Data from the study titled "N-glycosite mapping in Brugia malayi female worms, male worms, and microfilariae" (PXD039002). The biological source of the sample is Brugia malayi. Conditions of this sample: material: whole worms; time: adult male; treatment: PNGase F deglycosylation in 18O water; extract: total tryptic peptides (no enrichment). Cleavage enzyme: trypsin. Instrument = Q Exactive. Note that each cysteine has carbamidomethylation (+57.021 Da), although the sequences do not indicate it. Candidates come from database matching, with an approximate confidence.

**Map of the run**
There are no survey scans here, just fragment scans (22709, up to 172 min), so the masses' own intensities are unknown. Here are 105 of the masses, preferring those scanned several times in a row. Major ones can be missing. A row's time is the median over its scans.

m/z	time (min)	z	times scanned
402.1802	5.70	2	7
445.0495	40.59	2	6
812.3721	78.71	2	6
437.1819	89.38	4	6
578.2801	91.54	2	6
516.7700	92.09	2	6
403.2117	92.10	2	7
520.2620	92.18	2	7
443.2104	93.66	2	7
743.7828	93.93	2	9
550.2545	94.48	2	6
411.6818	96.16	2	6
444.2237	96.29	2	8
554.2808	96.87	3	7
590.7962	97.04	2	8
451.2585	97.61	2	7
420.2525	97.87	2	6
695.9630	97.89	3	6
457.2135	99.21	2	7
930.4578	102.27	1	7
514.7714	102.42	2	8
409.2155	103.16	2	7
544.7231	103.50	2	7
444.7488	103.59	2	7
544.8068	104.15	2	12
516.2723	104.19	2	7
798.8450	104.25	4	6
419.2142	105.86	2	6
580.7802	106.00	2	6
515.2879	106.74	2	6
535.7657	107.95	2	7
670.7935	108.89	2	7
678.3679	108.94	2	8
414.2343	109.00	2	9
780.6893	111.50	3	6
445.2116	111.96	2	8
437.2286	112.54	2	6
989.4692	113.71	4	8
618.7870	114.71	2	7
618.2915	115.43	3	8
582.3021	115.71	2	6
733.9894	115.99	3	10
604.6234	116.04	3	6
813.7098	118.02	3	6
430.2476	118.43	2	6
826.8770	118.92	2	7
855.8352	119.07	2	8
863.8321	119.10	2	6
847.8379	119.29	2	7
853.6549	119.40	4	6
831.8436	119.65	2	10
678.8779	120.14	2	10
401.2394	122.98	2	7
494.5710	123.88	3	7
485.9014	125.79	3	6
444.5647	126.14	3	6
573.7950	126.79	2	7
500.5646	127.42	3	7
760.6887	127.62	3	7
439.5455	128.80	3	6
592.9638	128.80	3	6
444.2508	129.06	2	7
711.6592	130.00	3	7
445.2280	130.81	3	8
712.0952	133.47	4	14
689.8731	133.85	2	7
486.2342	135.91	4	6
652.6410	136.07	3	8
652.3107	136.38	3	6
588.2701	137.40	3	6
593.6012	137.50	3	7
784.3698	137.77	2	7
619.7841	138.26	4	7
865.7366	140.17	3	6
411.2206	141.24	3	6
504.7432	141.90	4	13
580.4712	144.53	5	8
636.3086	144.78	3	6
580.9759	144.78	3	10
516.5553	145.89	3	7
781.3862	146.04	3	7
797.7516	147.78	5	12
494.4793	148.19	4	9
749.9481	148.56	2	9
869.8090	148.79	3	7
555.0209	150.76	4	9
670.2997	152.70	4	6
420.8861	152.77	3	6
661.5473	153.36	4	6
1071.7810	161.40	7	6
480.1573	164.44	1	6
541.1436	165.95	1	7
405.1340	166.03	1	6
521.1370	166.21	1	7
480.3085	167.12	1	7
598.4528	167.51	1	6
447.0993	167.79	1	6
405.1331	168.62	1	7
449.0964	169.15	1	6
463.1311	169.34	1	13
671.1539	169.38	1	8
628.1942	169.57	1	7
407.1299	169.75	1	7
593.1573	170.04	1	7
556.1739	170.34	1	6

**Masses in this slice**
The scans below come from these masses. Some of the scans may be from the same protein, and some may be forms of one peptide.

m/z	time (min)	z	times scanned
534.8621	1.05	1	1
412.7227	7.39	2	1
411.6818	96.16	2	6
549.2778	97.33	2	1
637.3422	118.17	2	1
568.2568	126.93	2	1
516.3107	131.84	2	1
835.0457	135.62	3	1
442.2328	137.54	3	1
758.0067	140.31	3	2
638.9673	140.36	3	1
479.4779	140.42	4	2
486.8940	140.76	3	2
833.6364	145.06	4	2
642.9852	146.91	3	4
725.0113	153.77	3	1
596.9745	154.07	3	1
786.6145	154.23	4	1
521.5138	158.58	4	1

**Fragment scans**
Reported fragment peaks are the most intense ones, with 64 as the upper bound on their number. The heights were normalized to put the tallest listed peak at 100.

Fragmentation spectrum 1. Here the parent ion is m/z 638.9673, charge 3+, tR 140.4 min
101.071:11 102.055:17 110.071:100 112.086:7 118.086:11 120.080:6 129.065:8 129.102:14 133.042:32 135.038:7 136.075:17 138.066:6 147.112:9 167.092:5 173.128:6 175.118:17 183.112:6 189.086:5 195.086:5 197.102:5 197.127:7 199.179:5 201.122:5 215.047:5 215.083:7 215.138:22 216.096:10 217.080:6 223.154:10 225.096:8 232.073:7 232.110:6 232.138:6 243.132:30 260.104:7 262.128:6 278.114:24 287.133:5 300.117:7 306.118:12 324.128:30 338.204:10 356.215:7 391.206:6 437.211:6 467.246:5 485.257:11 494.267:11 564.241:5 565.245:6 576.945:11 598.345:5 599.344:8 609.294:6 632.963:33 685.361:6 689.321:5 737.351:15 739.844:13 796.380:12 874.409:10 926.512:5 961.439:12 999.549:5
Best match: EGHITSETVSHQDYVGR
Assignment confidence: 0.99
Source protein: Uncharacterized protein (Bm4618, A0A4E9F7P2)
Ions assigned:
Imm-H	110.071
prec-18^3	632.963
b3	324.128
int IT	215.138
a1	102.055
Imm-Y	136.075
y1	175.118
y6	737.351
y13^2	739.844
y14^2	796.380
b3-18	306.118
y8	961.439
y4	494.267
y15^3	576.945
Imm-Q	101.071
y7	874.409
int SH	225.096
int IT-18	197.127
Imm-R-17	112.086
y5	609.294
int TV-28	173.128
y2	232.138
b4	437.211
int TV-18	183.112
int SE	217.080
int TV	201.122
int SH-28	197.102
int GH	195.086
y12^2	689.321
int TS	189.086
int GH-28	167.092

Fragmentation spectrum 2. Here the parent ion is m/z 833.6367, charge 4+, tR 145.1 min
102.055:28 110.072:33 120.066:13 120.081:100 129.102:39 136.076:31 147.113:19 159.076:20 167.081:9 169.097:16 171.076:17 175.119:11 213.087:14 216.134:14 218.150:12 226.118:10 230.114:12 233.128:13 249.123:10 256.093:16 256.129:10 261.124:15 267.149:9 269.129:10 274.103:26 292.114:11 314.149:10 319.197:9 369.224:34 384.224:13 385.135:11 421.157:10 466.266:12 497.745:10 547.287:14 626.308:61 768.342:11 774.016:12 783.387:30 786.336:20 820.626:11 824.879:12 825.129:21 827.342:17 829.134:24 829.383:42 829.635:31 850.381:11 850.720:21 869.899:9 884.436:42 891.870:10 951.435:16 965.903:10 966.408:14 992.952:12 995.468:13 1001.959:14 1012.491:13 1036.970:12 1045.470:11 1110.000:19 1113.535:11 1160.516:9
Best match: YPASKPQDSDVLHGDGSFTSETQTSTEFTAK
Assignment confidence: 0.90
Source protein: Uncharacterized protein (Bm4618, A0A4E9F7P2)
Ions assigned:
Imm-F	120.081
y8	884.436
prec-17^4	829.383
y1-18	129.102
Imm-H	110.072
prec-17^4 iso1	829.635
Imm-Y	136.076
y7	783.387
Imm-E	102.055
prec-18^4	829.134
b24^3 iso1	850.720
int AS	159.076
b21^2	1110.000
y1	147.113
int PA	169.097
b18^2	951.435
b2	261.124
int SK	216.134
b19^2	1001.959
b5	547.287
a2	233.128
int PASK	384.224
y9	1012.491
y9-17	995.468
b19-18^2	992.952
y4	466.266
b20-17^2	1036.970
int TQ	230.114
b22^3	774.016
y2	218.150
y10	1113.535
b20^2	1045.470
b24^3	850.381
int FT	249.123
b3-18	314.149
int PQ	226.118
int PAS	256.129
y9-18^2	497.745
y3	319.197
b22^2	1160.516

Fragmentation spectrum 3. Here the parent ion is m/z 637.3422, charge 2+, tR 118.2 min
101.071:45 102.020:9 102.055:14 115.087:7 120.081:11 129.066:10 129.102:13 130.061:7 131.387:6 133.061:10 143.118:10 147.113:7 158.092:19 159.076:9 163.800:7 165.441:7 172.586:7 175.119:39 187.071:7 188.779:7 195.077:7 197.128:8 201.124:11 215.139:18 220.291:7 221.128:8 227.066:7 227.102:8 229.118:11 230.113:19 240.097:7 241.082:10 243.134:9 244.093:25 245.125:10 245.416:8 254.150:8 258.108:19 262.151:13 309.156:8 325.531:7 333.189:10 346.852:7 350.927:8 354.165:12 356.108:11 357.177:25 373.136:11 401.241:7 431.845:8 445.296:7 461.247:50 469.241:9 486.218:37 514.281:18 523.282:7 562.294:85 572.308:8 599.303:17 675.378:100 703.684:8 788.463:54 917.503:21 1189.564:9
Best match: LDQEILTGAASR
Assignment confidence: 0.99
Source protein: Bm6886 (Bm6886, A0A0J9Y302)
Ions assigned:
y7	675.378
y6	562.294
y8	788.463
y5	461.247
Imm-Q	101.071
y1	175.119
b4	486.218
b3	357.177
int DQ	244.093
y9	917.503
y1-17	158.092
int TGA	230.113
int QE	258.108
int LT	215.139
y10-18^2	514.281
b5	599.303
Imm-E	102.055
y2	262.151
int DQE	373.136
b2	229.118
a2	201.124
y3	333.189
int GA	129.066
y2-17	245.125
int TG	159.076
int EI	243.134
int LT-18	197.128
int QE-18	240.097
y10^2	523.282

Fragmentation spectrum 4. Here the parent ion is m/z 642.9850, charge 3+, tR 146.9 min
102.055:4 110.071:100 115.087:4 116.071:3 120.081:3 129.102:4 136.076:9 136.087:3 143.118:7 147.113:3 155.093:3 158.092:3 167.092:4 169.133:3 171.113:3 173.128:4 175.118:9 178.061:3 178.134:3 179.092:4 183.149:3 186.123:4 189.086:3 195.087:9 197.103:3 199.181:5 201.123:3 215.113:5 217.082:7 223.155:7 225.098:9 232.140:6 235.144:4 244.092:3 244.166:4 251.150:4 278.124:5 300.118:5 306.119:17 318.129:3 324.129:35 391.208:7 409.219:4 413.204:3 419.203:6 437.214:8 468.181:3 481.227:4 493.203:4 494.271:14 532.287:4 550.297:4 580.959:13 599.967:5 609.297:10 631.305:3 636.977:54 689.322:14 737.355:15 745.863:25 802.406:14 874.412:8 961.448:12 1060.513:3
Best match: EGHIISETVSHQDYVGR
Assignment confidence: 0.90
Source protein: Uncharacterized protein (Bm4618, A0A4E9F7P2)
Ions assigned:
Imm-H	110.071
prec-18^3	636.977
b3	324.129
y13^2	745.863
b3-18	306.119
y6	737.355
y12^2	689.322
y14^2	802.406
y4	494.271
y15^3	580.959
y8	961.448
y5	609.297
Imm-Y	136.076
y1	175.118
int GH	195.087
int SH	225.098
b4	437.214
y7	874.412
int HI-28	223.155
int SE	217.082
y2	232.140
b4-18	419.203
y2-17	215.113
y16^3	599.967
int SET-18	300.118
y8^2	481.227
b5	550.297
a4	409.219
int IS-28	173.128
int GH-28	167.092
b5-18	532.287
int HI	251.150
a1	102.055
y1-17	158.092
int QD	244.092
int SET	318.129
y9	1060.513
int SE-28	189.086
int SH-28	197.103
int SHQD	468.181
int IS	201.123

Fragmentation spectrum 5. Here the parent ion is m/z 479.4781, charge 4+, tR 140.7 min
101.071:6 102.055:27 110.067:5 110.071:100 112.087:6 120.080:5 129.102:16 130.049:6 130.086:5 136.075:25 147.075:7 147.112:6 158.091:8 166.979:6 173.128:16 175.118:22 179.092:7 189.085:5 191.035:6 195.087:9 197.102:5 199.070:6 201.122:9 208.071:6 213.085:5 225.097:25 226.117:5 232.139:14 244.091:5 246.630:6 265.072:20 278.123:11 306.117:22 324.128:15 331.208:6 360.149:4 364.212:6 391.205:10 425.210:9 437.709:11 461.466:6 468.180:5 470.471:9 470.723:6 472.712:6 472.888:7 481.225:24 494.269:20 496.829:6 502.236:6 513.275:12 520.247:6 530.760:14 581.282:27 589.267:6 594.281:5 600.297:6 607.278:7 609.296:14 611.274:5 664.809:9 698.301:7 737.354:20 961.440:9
Same neutral mass as scan 1, at another charge and at about the same time. Recurring here: scan 1's b3, y1, y2, y4, y5, y6 and y8.
Best match: EGHITSETVSHQDYVGR
Assignment confidence: 0.99
Source protein: Uncharacterized protein (Bm4618, A0A4E9F7P2)
Ions assigned:
Imm-H	110.071
y10^2	581.282
a1	102.055
Imm-Y	136.075
int SH	225.097
y8^2	481.225
b3-18	306.117
y1	175.118
y4	494.269
y6	737.354
int TV-28	173.128
b3	324.128
y2	232.139
y5	609.296
y9^2	530.760
y7^2	437.709
y8	961.440
int GH	195.087
int TVSH	425.210
int TV	201.122
y1-17	158.091
b6-18	607.278
Imm-R-17	112.087
Imm-Q	101.071
y3	331.208
y8-17^2	472.712
b5-18	520.247
int SH-28	197.102
int SHQD	468.180
int TS	189.085
int QD	244.091

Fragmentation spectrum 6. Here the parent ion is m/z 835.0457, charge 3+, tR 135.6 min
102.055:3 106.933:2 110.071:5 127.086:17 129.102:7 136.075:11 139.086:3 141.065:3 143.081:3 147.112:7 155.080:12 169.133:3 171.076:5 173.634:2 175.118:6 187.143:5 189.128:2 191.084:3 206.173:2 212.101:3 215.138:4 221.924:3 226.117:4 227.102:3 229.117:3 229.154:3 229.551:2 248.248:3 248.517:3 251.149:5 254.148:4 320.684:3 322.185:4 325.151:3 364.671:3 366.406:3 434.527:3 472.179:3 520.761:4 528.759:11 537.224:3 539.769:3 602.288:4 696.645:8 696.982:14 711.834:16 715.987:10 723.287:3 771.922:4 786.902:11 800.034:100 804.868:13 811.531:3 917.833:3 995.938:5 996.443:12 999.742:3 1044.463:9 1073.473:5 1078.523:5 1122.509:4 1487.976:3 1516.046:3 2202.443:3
Best match: unassigned

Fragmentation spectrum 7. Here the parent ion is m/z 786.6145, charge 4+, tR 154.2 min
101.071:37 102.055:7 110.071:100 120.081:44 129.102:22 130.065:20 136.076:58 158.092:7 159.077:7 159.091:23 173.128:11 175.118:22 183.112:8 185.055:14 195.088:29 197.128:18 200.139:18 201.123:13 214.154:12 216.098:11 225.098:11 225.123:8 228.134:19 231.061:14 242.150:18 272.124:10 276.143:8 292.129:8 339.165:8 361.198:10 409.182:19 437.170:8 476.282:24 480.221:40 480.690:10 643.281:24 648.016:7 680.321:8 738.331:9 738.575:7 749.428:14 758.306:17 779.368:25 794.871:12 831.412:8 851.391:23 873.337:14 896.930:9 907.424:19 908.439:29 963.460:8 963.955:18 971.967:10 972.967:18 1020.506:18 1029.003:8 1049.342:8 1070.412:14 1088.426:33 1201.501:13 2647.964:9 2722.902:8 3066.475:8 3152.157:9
Best match: HGVDAYDDSQLQLNLDDSHLQGMDTLSR
Assignment confidence: 0.99
Source protein: Sodium/hydrogen exchanger (bma-nhx-5, A0A0H5S445)
Ions assigned:
Imm-H	110.071
Imm-Y	136.076
b5	480.221
Imm-Q	101.071
b10	1088.426
b2	195.088
y7	779.368
b6	643.281
y4	476.282
y15^2	851.391
y1	175.118
y8	907.424
int LN	228.134
b4	409.182
y9	1020.506
int LN-28	200.139
int QL	242.150
y17-17^2 iso1	963.955
b7	758.306
b10-18	1070.412
b8	873.337
int DD	231.061
int LS	201.123
b11	1201.501
int QL-28	214.154
int LS-28	173.128
int SQ	216.098
int SH	225.098
y17^2	971.967
b9^2	480.690
int GVD	272.124
int LS-18	183.112
b8^2	437.170
y12^2	680.321
y17-17^2	963.460
b3-18	276.143
y1-17	158.092

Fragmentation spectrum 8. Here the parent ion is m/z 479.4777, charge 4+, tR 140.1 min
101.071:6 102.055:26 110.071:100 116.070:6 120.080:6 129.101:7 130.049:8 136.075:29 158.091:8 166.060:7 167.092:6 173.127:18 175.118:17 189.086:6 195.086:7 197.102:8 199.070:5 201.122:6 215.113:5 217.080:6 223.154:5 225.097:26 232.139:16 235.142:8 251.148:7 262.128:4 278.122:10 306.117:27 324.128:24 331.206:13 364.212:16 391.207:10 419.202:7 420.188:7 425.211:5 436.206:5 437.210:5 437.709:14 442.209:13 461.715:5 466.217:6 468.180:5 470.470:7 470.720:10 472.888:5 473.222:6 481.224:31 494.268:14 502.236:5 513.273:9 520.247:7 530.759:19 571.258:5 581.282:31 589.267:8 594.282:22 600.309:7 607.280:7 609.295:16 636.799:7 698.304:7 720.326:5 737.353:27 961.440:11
Same precursor as scan 5. Shared peaks include scan 5's y4, y5, y6, y7^2, y8, y8^2, y9^2 and y10^2.
Best match: EGHITSETVSHQDYVGR
Assignment confidence: 0.99
Source protein: Uncharacterized protein (Bm4618, A0A4E9F7P2)
Ions assigned:
Imm-H	110.071
y8^2	481.224
y10^2	581.282
Imm-Y	136.075
b3-18	306.117
y6	737.353
int SH	225.097
a1	102.055
b3	324.128
y9^2	530.759
int TV-28	173.127
y1	175.118
y5	609.295
y2	232.139
y4	494.268
y7^2	437.709
y3	331.206
y8	961.440
y1-17	158.091
int SH-28	197.102
b5-18	520.247
y11-18^2	636.799
b6-18	607.280
int GH	195.086
b4-18	419.202
int HI	251.148
int GH-28	167.092
Imm-Q	101.071
int TS	189.086
int TV	201.122
int SE	217.080
int SE-18	199.070
y2-17	215.113
y6-17	720.326
b4	437.210
int SHQD	468.180
b12^3	436.206
int TVSH	425.211
int HI-28	223.154

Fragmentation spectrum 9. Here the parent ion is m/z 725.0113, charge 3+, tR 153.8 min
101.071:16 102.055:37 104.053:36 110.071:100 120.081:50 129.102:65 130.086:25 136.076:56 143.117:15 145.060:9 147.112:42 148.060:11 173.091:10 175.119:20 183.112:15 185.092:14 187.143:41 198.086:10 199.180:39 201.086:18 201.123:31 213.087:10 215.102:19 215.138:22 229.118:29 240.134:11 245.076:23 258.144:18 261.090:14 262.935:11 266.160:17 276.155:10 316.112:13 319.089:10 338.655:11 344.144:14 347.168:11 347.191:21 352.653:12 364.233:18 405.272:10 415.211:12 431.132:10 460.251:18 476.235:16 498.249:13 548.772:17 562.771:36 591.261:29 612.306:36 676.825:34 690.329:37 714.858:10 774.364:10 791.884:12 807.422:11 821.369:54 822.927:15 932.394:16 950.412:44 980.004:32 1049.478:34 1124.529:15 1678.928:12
Best match: LLHKEENMEVEMVDEAEK
Assignment confidence: 0.99
Source protein: Uncharacterized protein (Bm9333, A0A7I4KRK3)
Ions assigned:
Imm-H	110.071
y1-18	129.102
y7	821.369
y8	950.412
y1	147.112
a2	199.180
y6	690.329
Imm-E	102.055
b9^2	562.771
b10^2	612.306
Imm-M	104.053
y9	1049.478
b11^2	676.825
int EV-28	201.123
y5	591.261
int EV	229.118
y1-17	130.086
int DE	245.076
y3	347.191
int VD	215.102
int EA	201.086
b3	364.233
y2-18	258.144
int HK	266.160
y4	476.235
y8-18	932.394
b9	1124.529
int VDE	344.144
int ME	261.090
b8^2	498.249
int DEA	316.112
b13^2	791.884
y2	276.155
int EA-28	173.091

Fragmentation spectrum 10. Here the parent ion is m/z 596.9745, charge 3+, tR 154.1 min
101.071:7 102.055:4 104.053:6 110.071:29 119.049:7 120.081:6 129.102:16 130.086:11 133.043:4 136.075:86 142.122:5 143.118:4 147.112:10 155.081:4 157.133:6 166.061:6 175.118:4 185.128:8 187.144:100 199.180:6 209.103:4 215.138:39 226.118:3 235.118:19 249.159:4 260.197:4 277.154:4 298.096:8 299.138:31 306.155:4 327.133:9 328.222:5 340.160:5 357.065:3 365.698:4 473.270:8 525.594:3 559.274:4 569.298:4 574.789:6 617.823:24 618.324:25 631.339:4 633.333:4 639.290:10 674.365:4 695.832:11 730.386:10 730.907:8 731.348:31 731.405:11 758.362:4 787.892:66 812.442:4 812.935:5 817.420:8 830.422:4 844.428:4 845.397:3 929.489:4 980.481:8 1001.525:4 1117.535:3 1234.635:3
Best match: TLIAICHYSPAGNMLK
Assignment confidence: 0.99
Source protein: Bm4233, isoform a (bma-scl-11.3, A0A0J9Y762)
Ions assigned:
a2	187.144
Imm-Y	136.075
y14^2	787.892
b2	215.138
y13^2	731.348
Imm-H	110.071
y1-18	129.102
y1-17	130.086
y12^2	695.832
y7	730.386
y1	147.112
y11^2	639.290
int IA	185.128
y8	817.420
y9	980.481
int CH	298.096
int IA-28	157.133
Imm-M	104.053
b3	328.222
int PAGN	340.160
y7^2	365.698
y10^2	559.274
y2	260.197
y6	633.333
Imm-C(cam)	133.043
y15^2	844.428
y10	1117.535
y14^3	525.594
int PAG	226.118

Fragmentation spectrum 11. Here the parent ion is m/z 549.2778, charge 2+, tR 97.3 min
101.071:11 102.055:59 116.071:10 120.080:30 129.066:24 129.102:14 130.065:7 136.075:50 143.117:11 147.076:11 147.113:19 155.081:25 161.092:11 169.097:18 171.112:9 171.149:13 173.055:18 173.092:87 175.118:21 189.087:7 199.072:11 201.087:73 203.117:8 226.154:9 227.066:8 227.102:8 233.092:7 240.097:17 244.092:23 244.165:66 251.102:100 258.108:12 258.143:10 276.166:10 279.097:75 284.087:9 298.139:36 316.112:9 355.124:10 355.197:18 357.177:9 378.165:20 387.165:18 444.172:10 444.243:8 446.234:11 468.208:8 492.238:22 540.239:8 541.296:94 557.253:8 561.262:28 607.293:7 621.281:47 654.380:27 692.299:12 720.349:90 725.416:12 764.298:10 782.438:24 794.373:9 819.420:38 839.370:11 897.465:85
Best match: AEN[Deamidated]GALPAEPK
Assignment confidence: 0.99
Source protein: Bm6886 (Bm6886, A0A0J9Y302)
Ions assigned:
y5	541.296
a2	173.092
y9	897.465
b2	201.087
y2	244.165
Imm-E	102.055
int PAE	298.139
y6	654.380
y8	782.438
int N[Deamidated]GA	244.092
y1	147.113
y3-18	355.197
y1-18	129.102
y7	725.416
b5	444.172
b4-18	355.124
b3	316.112
int N[Deamidated]GAL	357.177
y2-18	226.154
b6	557.253
y4	444.243

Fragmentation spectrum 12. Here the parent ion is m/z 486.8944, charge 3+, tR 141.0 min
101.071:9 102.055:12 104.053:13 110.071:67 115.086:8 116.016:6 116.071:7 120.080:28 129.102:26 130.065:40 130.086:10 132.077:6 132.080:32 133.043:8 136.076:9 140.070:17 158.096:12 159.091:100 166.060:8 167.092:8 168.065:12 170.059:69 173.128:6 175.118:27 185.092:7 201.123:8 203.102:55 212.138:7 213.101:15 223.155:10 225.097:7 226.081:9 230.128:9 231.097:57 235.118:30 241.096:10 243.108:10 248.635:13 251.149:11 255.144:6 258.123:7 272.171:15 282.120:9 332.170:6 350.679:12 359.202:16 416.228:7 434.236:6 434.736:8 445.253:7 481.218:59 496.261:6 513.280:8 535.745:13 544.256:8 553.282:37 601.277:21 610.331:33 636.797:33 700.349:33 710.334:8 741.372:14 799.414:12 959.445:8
Best match: WANQCVFGHSPR
Assignment confidence: 0.99
Source protein: Bm4233, isoform a (bma-scl-11.3, A0A0J9Y762)
Ions assigned:
Imm-W	159.091
Imm-H	110.071
prec-17^3	481.218
y5	553.282
y11^2	636.797
y6	700.349
Imm-F	120.080
y1	175.118
y10^2	601.277
y3	359.202
y2	272.171
y9-17^2	535.745
y4^2	248.635
y7	799.414
y6^2	350.679
int NQ	243.108
a2	230.128
Imm-Q	101.071
int GHS	282.120
y9^2	544.256
Imm-C(cam)	133.043
y8	959.445
int SP	185.092
b2	258.123
int HS	225.097
y4	496.261
y2-17	255.144

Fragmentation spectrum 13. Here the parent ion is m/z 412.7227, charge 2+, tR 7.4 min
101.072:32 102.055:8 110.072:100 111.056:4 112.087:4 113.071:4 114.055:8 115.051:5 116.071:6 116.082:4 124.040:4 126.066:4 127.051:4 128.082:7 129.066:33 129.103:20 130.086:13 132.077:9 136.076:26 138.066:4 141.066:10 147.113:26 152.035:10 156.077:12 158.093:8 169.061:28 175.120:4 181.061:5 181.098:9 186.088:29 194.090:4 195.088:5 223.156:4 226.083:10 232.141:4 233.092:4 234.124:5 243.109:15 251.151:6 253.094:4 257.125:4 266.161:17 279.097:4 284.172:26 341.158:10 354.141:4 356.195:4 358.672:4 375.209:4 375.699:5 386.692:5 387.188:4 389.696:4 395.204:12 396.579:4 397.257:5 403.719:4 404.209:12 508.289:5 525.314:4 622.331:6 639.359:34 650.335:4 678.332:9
Best match: GQNQIHK
Assignment confidence: 0.98
Source protein: Trifunctional enzyme subunit alpha, mitochondrial (Bm2467, A0A0H5S3R4)
Ions assigned:
Imm-H	110.072
y5	639.359
Imm-Q	101.072
b2	186.088
b2-17	169.061
y1	147.113
y2	284.172
y1-18	129.103
y2-18	266.161
int QN	243.109
y1-17	130.086
prec-17^2	404.209
b6	678.332
a2	158.093
y5-17	622.331
int IH	251.151
y4-17	508.289
y3	397.257
y6-17^2	375.699
int IH-28	223.156
y4	525.314
a6	650.335
int NQI	356.195
prec-18^2	403.719

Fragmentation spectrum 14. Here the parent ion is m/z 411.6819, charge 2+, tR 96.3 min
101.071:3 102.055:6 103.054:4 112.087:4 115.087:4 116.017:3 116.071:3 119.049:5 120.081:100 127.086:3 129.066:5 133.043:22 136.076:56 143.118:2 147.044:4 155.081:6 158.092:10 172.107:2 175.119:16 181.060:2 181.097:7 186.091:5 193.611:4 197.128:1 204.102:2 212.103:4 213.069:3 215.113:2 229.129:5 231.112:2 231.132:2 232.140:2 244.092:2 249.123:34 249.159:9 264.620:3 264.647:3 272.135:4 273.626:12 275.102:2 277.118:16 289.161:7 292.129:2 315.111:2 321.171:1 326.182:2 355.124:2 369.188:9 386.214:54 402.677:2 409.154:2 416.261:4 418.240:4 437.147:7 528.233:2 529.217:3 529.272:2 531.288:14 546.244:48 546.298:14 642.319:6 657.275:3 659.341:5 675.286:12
Best match: FECPGGR
Assignment confidence: 0.99
Source protein: Bm4233, isoform a (bma-scl-11.3, A0A0J9Y762)
Ions assigned:
Imm-F	120.081
y4	386.214
y5	546.244
a2	249.123
Imm-C(cam)	133.043
b2	277.118
y1	175.119
y5^2	273.626
y6	675.286
y1-17	158.092
y4-17	369.188
b3	437.147
y3	289.161
Imm-E	102.055
int PG	155.081
y4^2	193.611
Imm-R-17	112.087
y3-17	272.135
int PGG	212.103
y5-17	529.217
y6-18	657.275
int PG-28	127.086
y2	232.140
a3	409.154
y2-17	215.113
int CPG	315.111
prec-18^2	402.677

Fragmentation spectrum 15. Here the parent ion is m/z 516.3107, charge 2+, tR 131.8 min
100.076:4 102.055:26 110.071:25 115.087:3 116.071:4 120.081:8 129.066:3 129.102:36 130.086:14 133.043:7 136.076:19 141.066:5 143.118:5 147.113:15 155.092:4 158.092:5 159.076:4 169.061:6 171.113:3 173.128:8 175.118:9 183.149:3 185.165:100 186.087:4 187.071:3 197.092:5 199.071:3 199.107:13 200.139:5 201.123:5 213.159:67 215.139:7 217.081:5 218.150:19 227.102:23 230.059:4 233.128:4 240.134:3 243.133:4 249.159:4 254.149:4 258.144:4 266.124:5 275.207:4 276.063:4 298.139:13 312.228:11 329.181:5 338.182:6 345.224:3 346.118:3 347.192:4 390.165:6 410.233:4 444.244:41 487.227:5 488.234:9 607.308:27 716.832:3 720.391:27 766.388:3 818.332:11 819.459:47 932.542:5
Best match: VLVLYPEAK
Assignment confidence: 0.99
Source protein: Uncharacterized protein (Bm9333, A0A7I4KRK3)
Ions assigned:
a2	185.165
b2	213.159
y7	819.459
y4	444.244
y1-18	129.102
y6	720.391
y5	607.308
Imm-E	102.055
int PE	227.102
Imm-Y	136.076
y2	218.150
y1	147.113
y1-17	130.086
int PE-28	199.107
int PEA	298.139
b3	312.228
int YPE	390.165
y3-18	329.181
y2-17	201.123
y8	932.542
y2-18	200.139
y7^2	410.233
y3	347.192

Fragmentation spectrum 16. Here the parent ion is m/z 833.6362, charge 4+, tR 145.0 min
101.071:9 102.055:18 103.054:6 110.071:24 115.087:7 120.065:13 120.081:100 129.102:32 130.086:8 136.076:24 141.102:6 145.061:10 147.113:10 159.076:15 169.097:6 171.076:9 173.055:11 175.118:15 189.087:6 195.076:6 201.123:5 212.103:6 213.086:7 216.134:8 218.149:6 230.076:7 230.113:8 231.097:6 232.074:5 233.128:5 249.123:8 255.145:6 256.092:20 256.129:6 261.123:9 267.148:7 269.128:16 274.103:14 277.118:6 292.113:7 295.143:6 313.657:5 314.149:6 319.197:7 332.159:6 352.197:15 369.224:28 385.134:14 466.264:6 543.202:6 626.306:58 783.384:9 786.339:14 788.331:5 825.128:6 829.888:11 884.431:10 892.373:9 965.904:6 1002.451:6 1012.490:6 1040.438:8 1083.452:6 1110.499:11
The same precursor as scan 2 and at about the same time. The peaks in common include that scan's b2, y1, y2, y3, y4, y7, y8 and y9.
Best match: YPASKPQDSDVLHGDGSFTSETQTSTEFTAK
Assignment confidence: 0.90
Source protein: Uncharacterized protein (Bm4618, A0A4E9F7P2)
Ions assigned:
Imm-F	120.081
y1-18	129.102
Imm-Y	136.076
Imm-H	110.071
Imm-E	102.055
y1	147.113
y8	884.431
b2	261.123
Imm-Q	101.071
y7	783.384
y1-17	130.086
y3	319.197
int GDG	230.076
int PQDSD	543.202
y2	218.149
int PAS	256.129
y4	466.264
y9	1012.490
b3-18	314.149
b3	332.159
a2	233.128
y2-17	201.123

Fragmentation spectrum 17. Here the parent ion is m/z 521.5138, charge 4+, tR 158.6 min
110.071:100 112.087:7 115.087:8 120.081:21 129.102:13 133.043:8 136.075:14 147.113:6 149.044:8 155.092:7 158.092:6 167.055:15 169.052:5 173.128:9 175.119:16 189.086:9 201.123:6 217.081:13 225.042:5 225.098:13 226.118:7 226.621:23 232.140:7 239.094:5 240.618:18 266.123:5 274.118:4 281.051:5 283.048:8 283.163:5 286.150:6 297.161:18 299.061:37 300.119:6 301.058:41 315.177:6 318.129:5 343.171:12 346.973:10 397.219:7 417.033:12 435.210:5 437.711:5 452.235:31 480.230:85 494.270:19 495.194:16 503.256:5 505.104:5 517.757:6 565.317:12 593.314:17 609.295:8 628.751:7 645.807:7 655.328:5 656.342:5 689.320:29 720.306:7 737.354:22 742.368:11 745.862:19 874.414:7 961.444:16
Compared with scan 4, this peptide measures about 156.09 Da heavier. Shared peaks include scan 4's y2, y4, y5, y6, y7, y8, y12^2 and y13^2. Moved by the same mass: scan 4's b3 to 480.230 (b4 here), b4 to 593.314 (b5 here).
Best match: REGHIISETVSHQDYVGR
Assignment confidence: 0.99
Source protein: Uncharacterized protein (Bm4618, A0A4E9F7P2)
Ions assigned:
Imm-H	110.071
b4	480.230
a4	452.235
y12^2	689.320
y6	737.354
y4	494.270
y13^2	745.862
b5^2	297.161
b4^2	240.618
b5	593.314
y8	961.444
y1	175.119
Imm-Y	136.075
int SE	217.081
int SH	225.098
a5	565.317
b3	343.171
int SE-28	189.086
int IS-28	173.128
y5	609.295
y7	874.414
Imm-R-17	112.087
y11^2	645.807
b7^2	397.219
y2	232.140
int SET-18	300.119
int IS	201.123
y1-17	158.092
a3	315.177
b2	286.150
y7^2	437.711
int SET	318.129
b9-18^2	503.256
int HQ	266.123

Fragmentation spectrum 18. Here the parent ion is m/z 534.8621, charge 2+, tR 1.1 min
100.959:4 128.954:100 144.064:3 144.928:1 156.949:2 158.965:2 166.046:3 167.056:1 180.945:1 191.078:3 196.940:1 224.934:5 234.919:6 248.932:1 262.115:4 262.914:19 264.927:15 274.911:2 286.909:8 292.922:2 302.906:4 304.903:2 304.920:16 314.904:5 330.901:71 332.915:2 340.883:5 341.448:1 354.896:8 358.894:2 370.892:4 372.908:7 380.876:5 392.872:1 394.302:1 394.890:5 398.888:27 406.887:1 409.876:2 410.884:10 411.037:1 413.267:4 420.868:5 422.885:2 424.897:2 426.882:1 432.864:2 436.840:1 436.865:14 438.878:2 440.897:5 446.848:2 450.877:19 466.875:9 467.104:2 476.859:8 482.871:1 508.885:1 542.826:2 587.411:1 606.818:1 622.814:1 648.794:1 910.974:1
Best match: none found

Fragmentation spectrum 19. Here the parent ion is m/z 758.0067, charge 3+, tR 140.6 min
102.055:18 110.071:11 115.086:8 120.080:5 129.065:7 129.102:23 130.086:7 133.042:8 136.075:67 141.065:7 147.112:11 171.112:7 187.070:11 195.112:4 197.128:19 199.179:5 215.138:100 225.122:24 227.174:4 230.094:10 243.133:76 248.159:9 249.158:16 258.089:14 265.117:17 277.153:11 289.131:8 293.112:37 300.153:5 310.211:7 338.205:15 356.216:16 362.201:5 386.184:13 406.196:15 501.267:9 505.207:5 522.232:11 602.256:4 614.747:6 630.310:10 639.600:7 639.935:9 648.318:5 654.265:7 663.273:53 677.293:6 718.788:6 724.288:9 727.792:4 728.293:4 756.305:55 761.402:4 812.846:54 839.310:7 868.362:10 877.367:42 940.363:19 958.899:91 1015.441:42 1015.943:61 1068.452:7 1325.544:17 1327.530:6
Best match: ELIYELGEPCKTDSDCNTK
Assignment confidence: 0.99
Source protein: Bm4233, isoform a (bma-scl-11.3, A0A0J9Y762)
Ions assigned:
a2	215.138
y16^2	958.899
b2	243.133
Imm-Y	136.075
y17^2 iso1	1015.943
y13^2	756.305
y14^2	812.846
y11^2	663.273
y15^2	877.367
y17^2	1015.441
int YE	293.112
b2-18	225.122
y1-18	129.102
y8	940.363
a1	102.055
int YE-28	265.117
y11	1325.544
int IY-28	249.158
b3	356.216
b3-18	338.205
int IYE	406.196
int PC	258.089
int PCK	386.184
int GE	187.070
y1	147.112
y4	522.232
int IY	277.153
y15-18^2	868.362
int PC-28	230.094
b5-18	630.310
y6	724.288
y16^3 iso1	639.935
b4-18	501.267
y2	248.159
int CK	289.131
Imm-C(cam)	133.042
y7	839.310
y11-18^2	654.265
y1-17	130.086
y16^3	639.600
y9	1068.452
int LG	171.112
y17^3	677.293
y12-18^2	718.788
y10^2	614.747
int LI-28	199.179
int ELG	300.153
b5	648.318
y3	362.201
y4-17	505.207
int PCKTD	602.256
int LI	227.174
b6	761.402
y12^2 iso1	728.293
y12^2	727.792

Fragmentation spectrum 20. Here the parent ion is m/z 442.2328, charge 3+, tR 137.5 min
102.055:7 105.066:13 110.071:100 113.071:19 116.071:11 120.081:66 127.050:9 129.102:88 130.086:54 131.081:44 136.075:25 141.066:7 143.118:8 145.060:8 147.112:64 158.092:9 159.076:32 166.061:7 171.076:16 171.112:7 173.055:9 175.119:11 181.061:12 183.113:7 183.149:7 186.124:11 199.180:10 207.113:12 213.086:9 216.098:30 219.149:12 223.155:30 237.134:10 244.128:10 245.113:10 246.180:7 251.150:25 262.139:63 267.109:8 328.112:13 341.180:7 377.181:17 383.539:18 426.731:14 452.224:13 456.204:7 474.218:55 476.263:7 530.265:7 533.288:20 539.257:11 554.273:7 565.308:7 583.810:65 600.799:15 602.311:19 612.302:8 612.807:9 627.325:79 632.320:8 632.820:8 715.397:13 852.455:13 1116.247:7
Best match: ASTNVHIKPDDK
Assignment confidence: 0.99
Source protein: Trifunctional enzyme subunit alpha, mitochondrial (Bm2467, A0A0H5S3R4)
Ions assigned:
Imm-H	110.071
y1-18	129.102
y11^2	627.325
y10^2	583.810
y1	147.112
y2	262.139
y4	474.218
y1-17	130.086
a2	131.081
b2	159.076
int HI-28	223.155
int TN	216.098
int HI	251.150
y9^2	533.288
y5	602.311
y7^2	426.731
int PDD	328.112
y6	715.397
int TNVH	452.224
y7	852.455
y2-18	244.128
int VH	237.134
y2-17	245.113
int PD	213.086
y8^2	476.263
b2-18	141.066
b5-17	456.204
int KPD	341.180

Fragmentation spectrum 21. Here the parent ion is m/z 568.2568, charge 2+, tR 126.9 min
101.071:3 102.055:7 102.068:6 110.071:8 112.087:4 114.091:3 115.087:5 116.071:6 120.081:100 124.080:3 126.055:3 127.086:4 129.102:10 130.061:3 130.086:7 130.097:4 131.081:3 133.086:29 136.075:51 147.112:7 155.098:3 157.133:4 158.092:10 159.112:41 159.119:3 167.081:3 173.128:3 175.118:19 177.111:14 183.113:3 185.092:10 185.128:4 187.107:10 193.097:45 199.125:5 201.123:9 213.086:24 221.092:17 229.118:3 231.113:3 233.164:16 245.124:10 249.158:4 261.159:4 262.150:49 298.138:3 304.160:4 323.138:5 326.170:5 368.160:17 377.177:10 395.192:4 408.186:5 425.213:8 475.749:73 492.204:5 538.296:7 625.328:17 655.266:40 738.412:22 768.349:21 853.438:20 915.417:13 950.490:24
Best match: GYFIYDDSR
Assignment confidence: 0.99
Source protein: Trifunctional enzyme subunit alpha, mitochondrial (Bm2467, A0A0H5S3R4)
Ions assigned:
Imm-F	120.081
Imm-Y	136.075
y2	262.150
a2	193.097
y5	655.266
y6	768.349
y1	175.118
b3	368.160
b2	221.092
int FI-28	233.164
y7	915.417
y2-17	245.124
y1-17	158.092
y3	377.177
y4	492.204
int FI	261.159
Imm-R-17	112.087

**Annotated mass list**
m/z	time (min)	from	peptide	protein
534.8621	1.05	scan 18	not assigned	-
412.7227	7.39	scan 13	GQNQIHK	Trifunctional enzyme subunit alpha, mitochondrial (A0A0H5S3R4)
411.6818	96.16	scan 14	FECPGGR	bma-scl-11.3
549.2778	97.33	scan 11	AEN[Deamidated]GALPAEPK	Bm6886 (A0A0J9Y302)
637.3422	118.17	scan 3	LDQEILTGAASR	Bm6886 (A0A0J9Y302)
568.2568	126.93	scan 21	GYFIYDDSR	Trifunctional enzyme subunit alpha, mitochondrial (A0A0H5S3R4)
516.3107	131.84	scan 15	VLVLYPEAK	Uncharacterized protein (A0A7I4KRK3)
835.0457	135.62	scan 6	not assigned	-
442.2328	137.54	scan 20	ASTNVHIKPDDK	Trifunctional enzyme subunit alpha, mitochondrial (A0A0H5S3R4)
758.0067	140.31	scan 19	ELIYELGEPCKTDSDCNTK	bma-scl-11.3
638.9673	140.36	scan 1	EGHITSETVSHQDYVGR	Uncharacterized protein (A0A4E9F7P2)
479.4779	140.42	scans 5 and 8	EGHITSETVSHQDYVGR	Uncharacterized protein (A0A4E9F7P2)
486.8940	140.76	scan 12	WANQCVFGHSPR	bma-scl-11.3
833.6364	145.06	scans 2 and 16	YPASKPQDSDVLHGDGSFTSETQTSTEFTAK	Uncharacterized protein (A0A4E9F7P2)
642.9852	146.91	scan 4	EGHIISETVSHQDYVGR	Uncharacterized protein (A0A4E9F7P2)
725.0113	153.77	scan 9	LLHKEENMEVEMVDEAEK	Uncharacterized protein (A0A7I4KRK3)
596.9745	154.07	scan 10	TLIAICHYSPAGNMLK	bma-scl-11.3
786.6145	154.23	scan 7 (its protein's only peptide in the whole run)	HGVDAYDDSQLQLNLDDSHLQGMDTLSR	bma-nhx-5 (rests on one peptide)
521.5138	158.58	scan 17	REGHIISETVSHQDYVGR	Uncharacterized protein (A0A4E9F7P2)

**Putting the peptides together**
- Scans 1, 2, 4, 5, 8, 16 and 17: 4 peptides of Uncharacterized protein (Bm4618, A0A4E9F7P2). These scans cover residues 304-320, 653-670 and 1095-1125 of its 2977 residues.
- Scans 3 and 11: 2 peptides of Bm6886 (Bm6886, A0A0J9Y302). These scans cover residues 9-20 and 280-290 of its 293 residues.
- Scans 9 and 15: 2 peptides of Uncharacterized protein (Bm9333, A0A7I4KRK3). These scans cover residues 432-440 and 493-510 of its 554 residues.
- Scans 10, 12, 14 and 19: 4 peptides of Bm4233, isoform a (bma-scl-11.3, A0A0J9Y762). These scans cover residues 18-24, 79-90 and 176-210 of its 221 residues.
- Scans 13, 20 and 21: 3 peptides of Trifunctional enzyme subunit alpha, mitochondrial (Bm2467, A0A0H5S3R4). These scans cover residues 27-38, 399-405 and 634-642 of its 768 residues.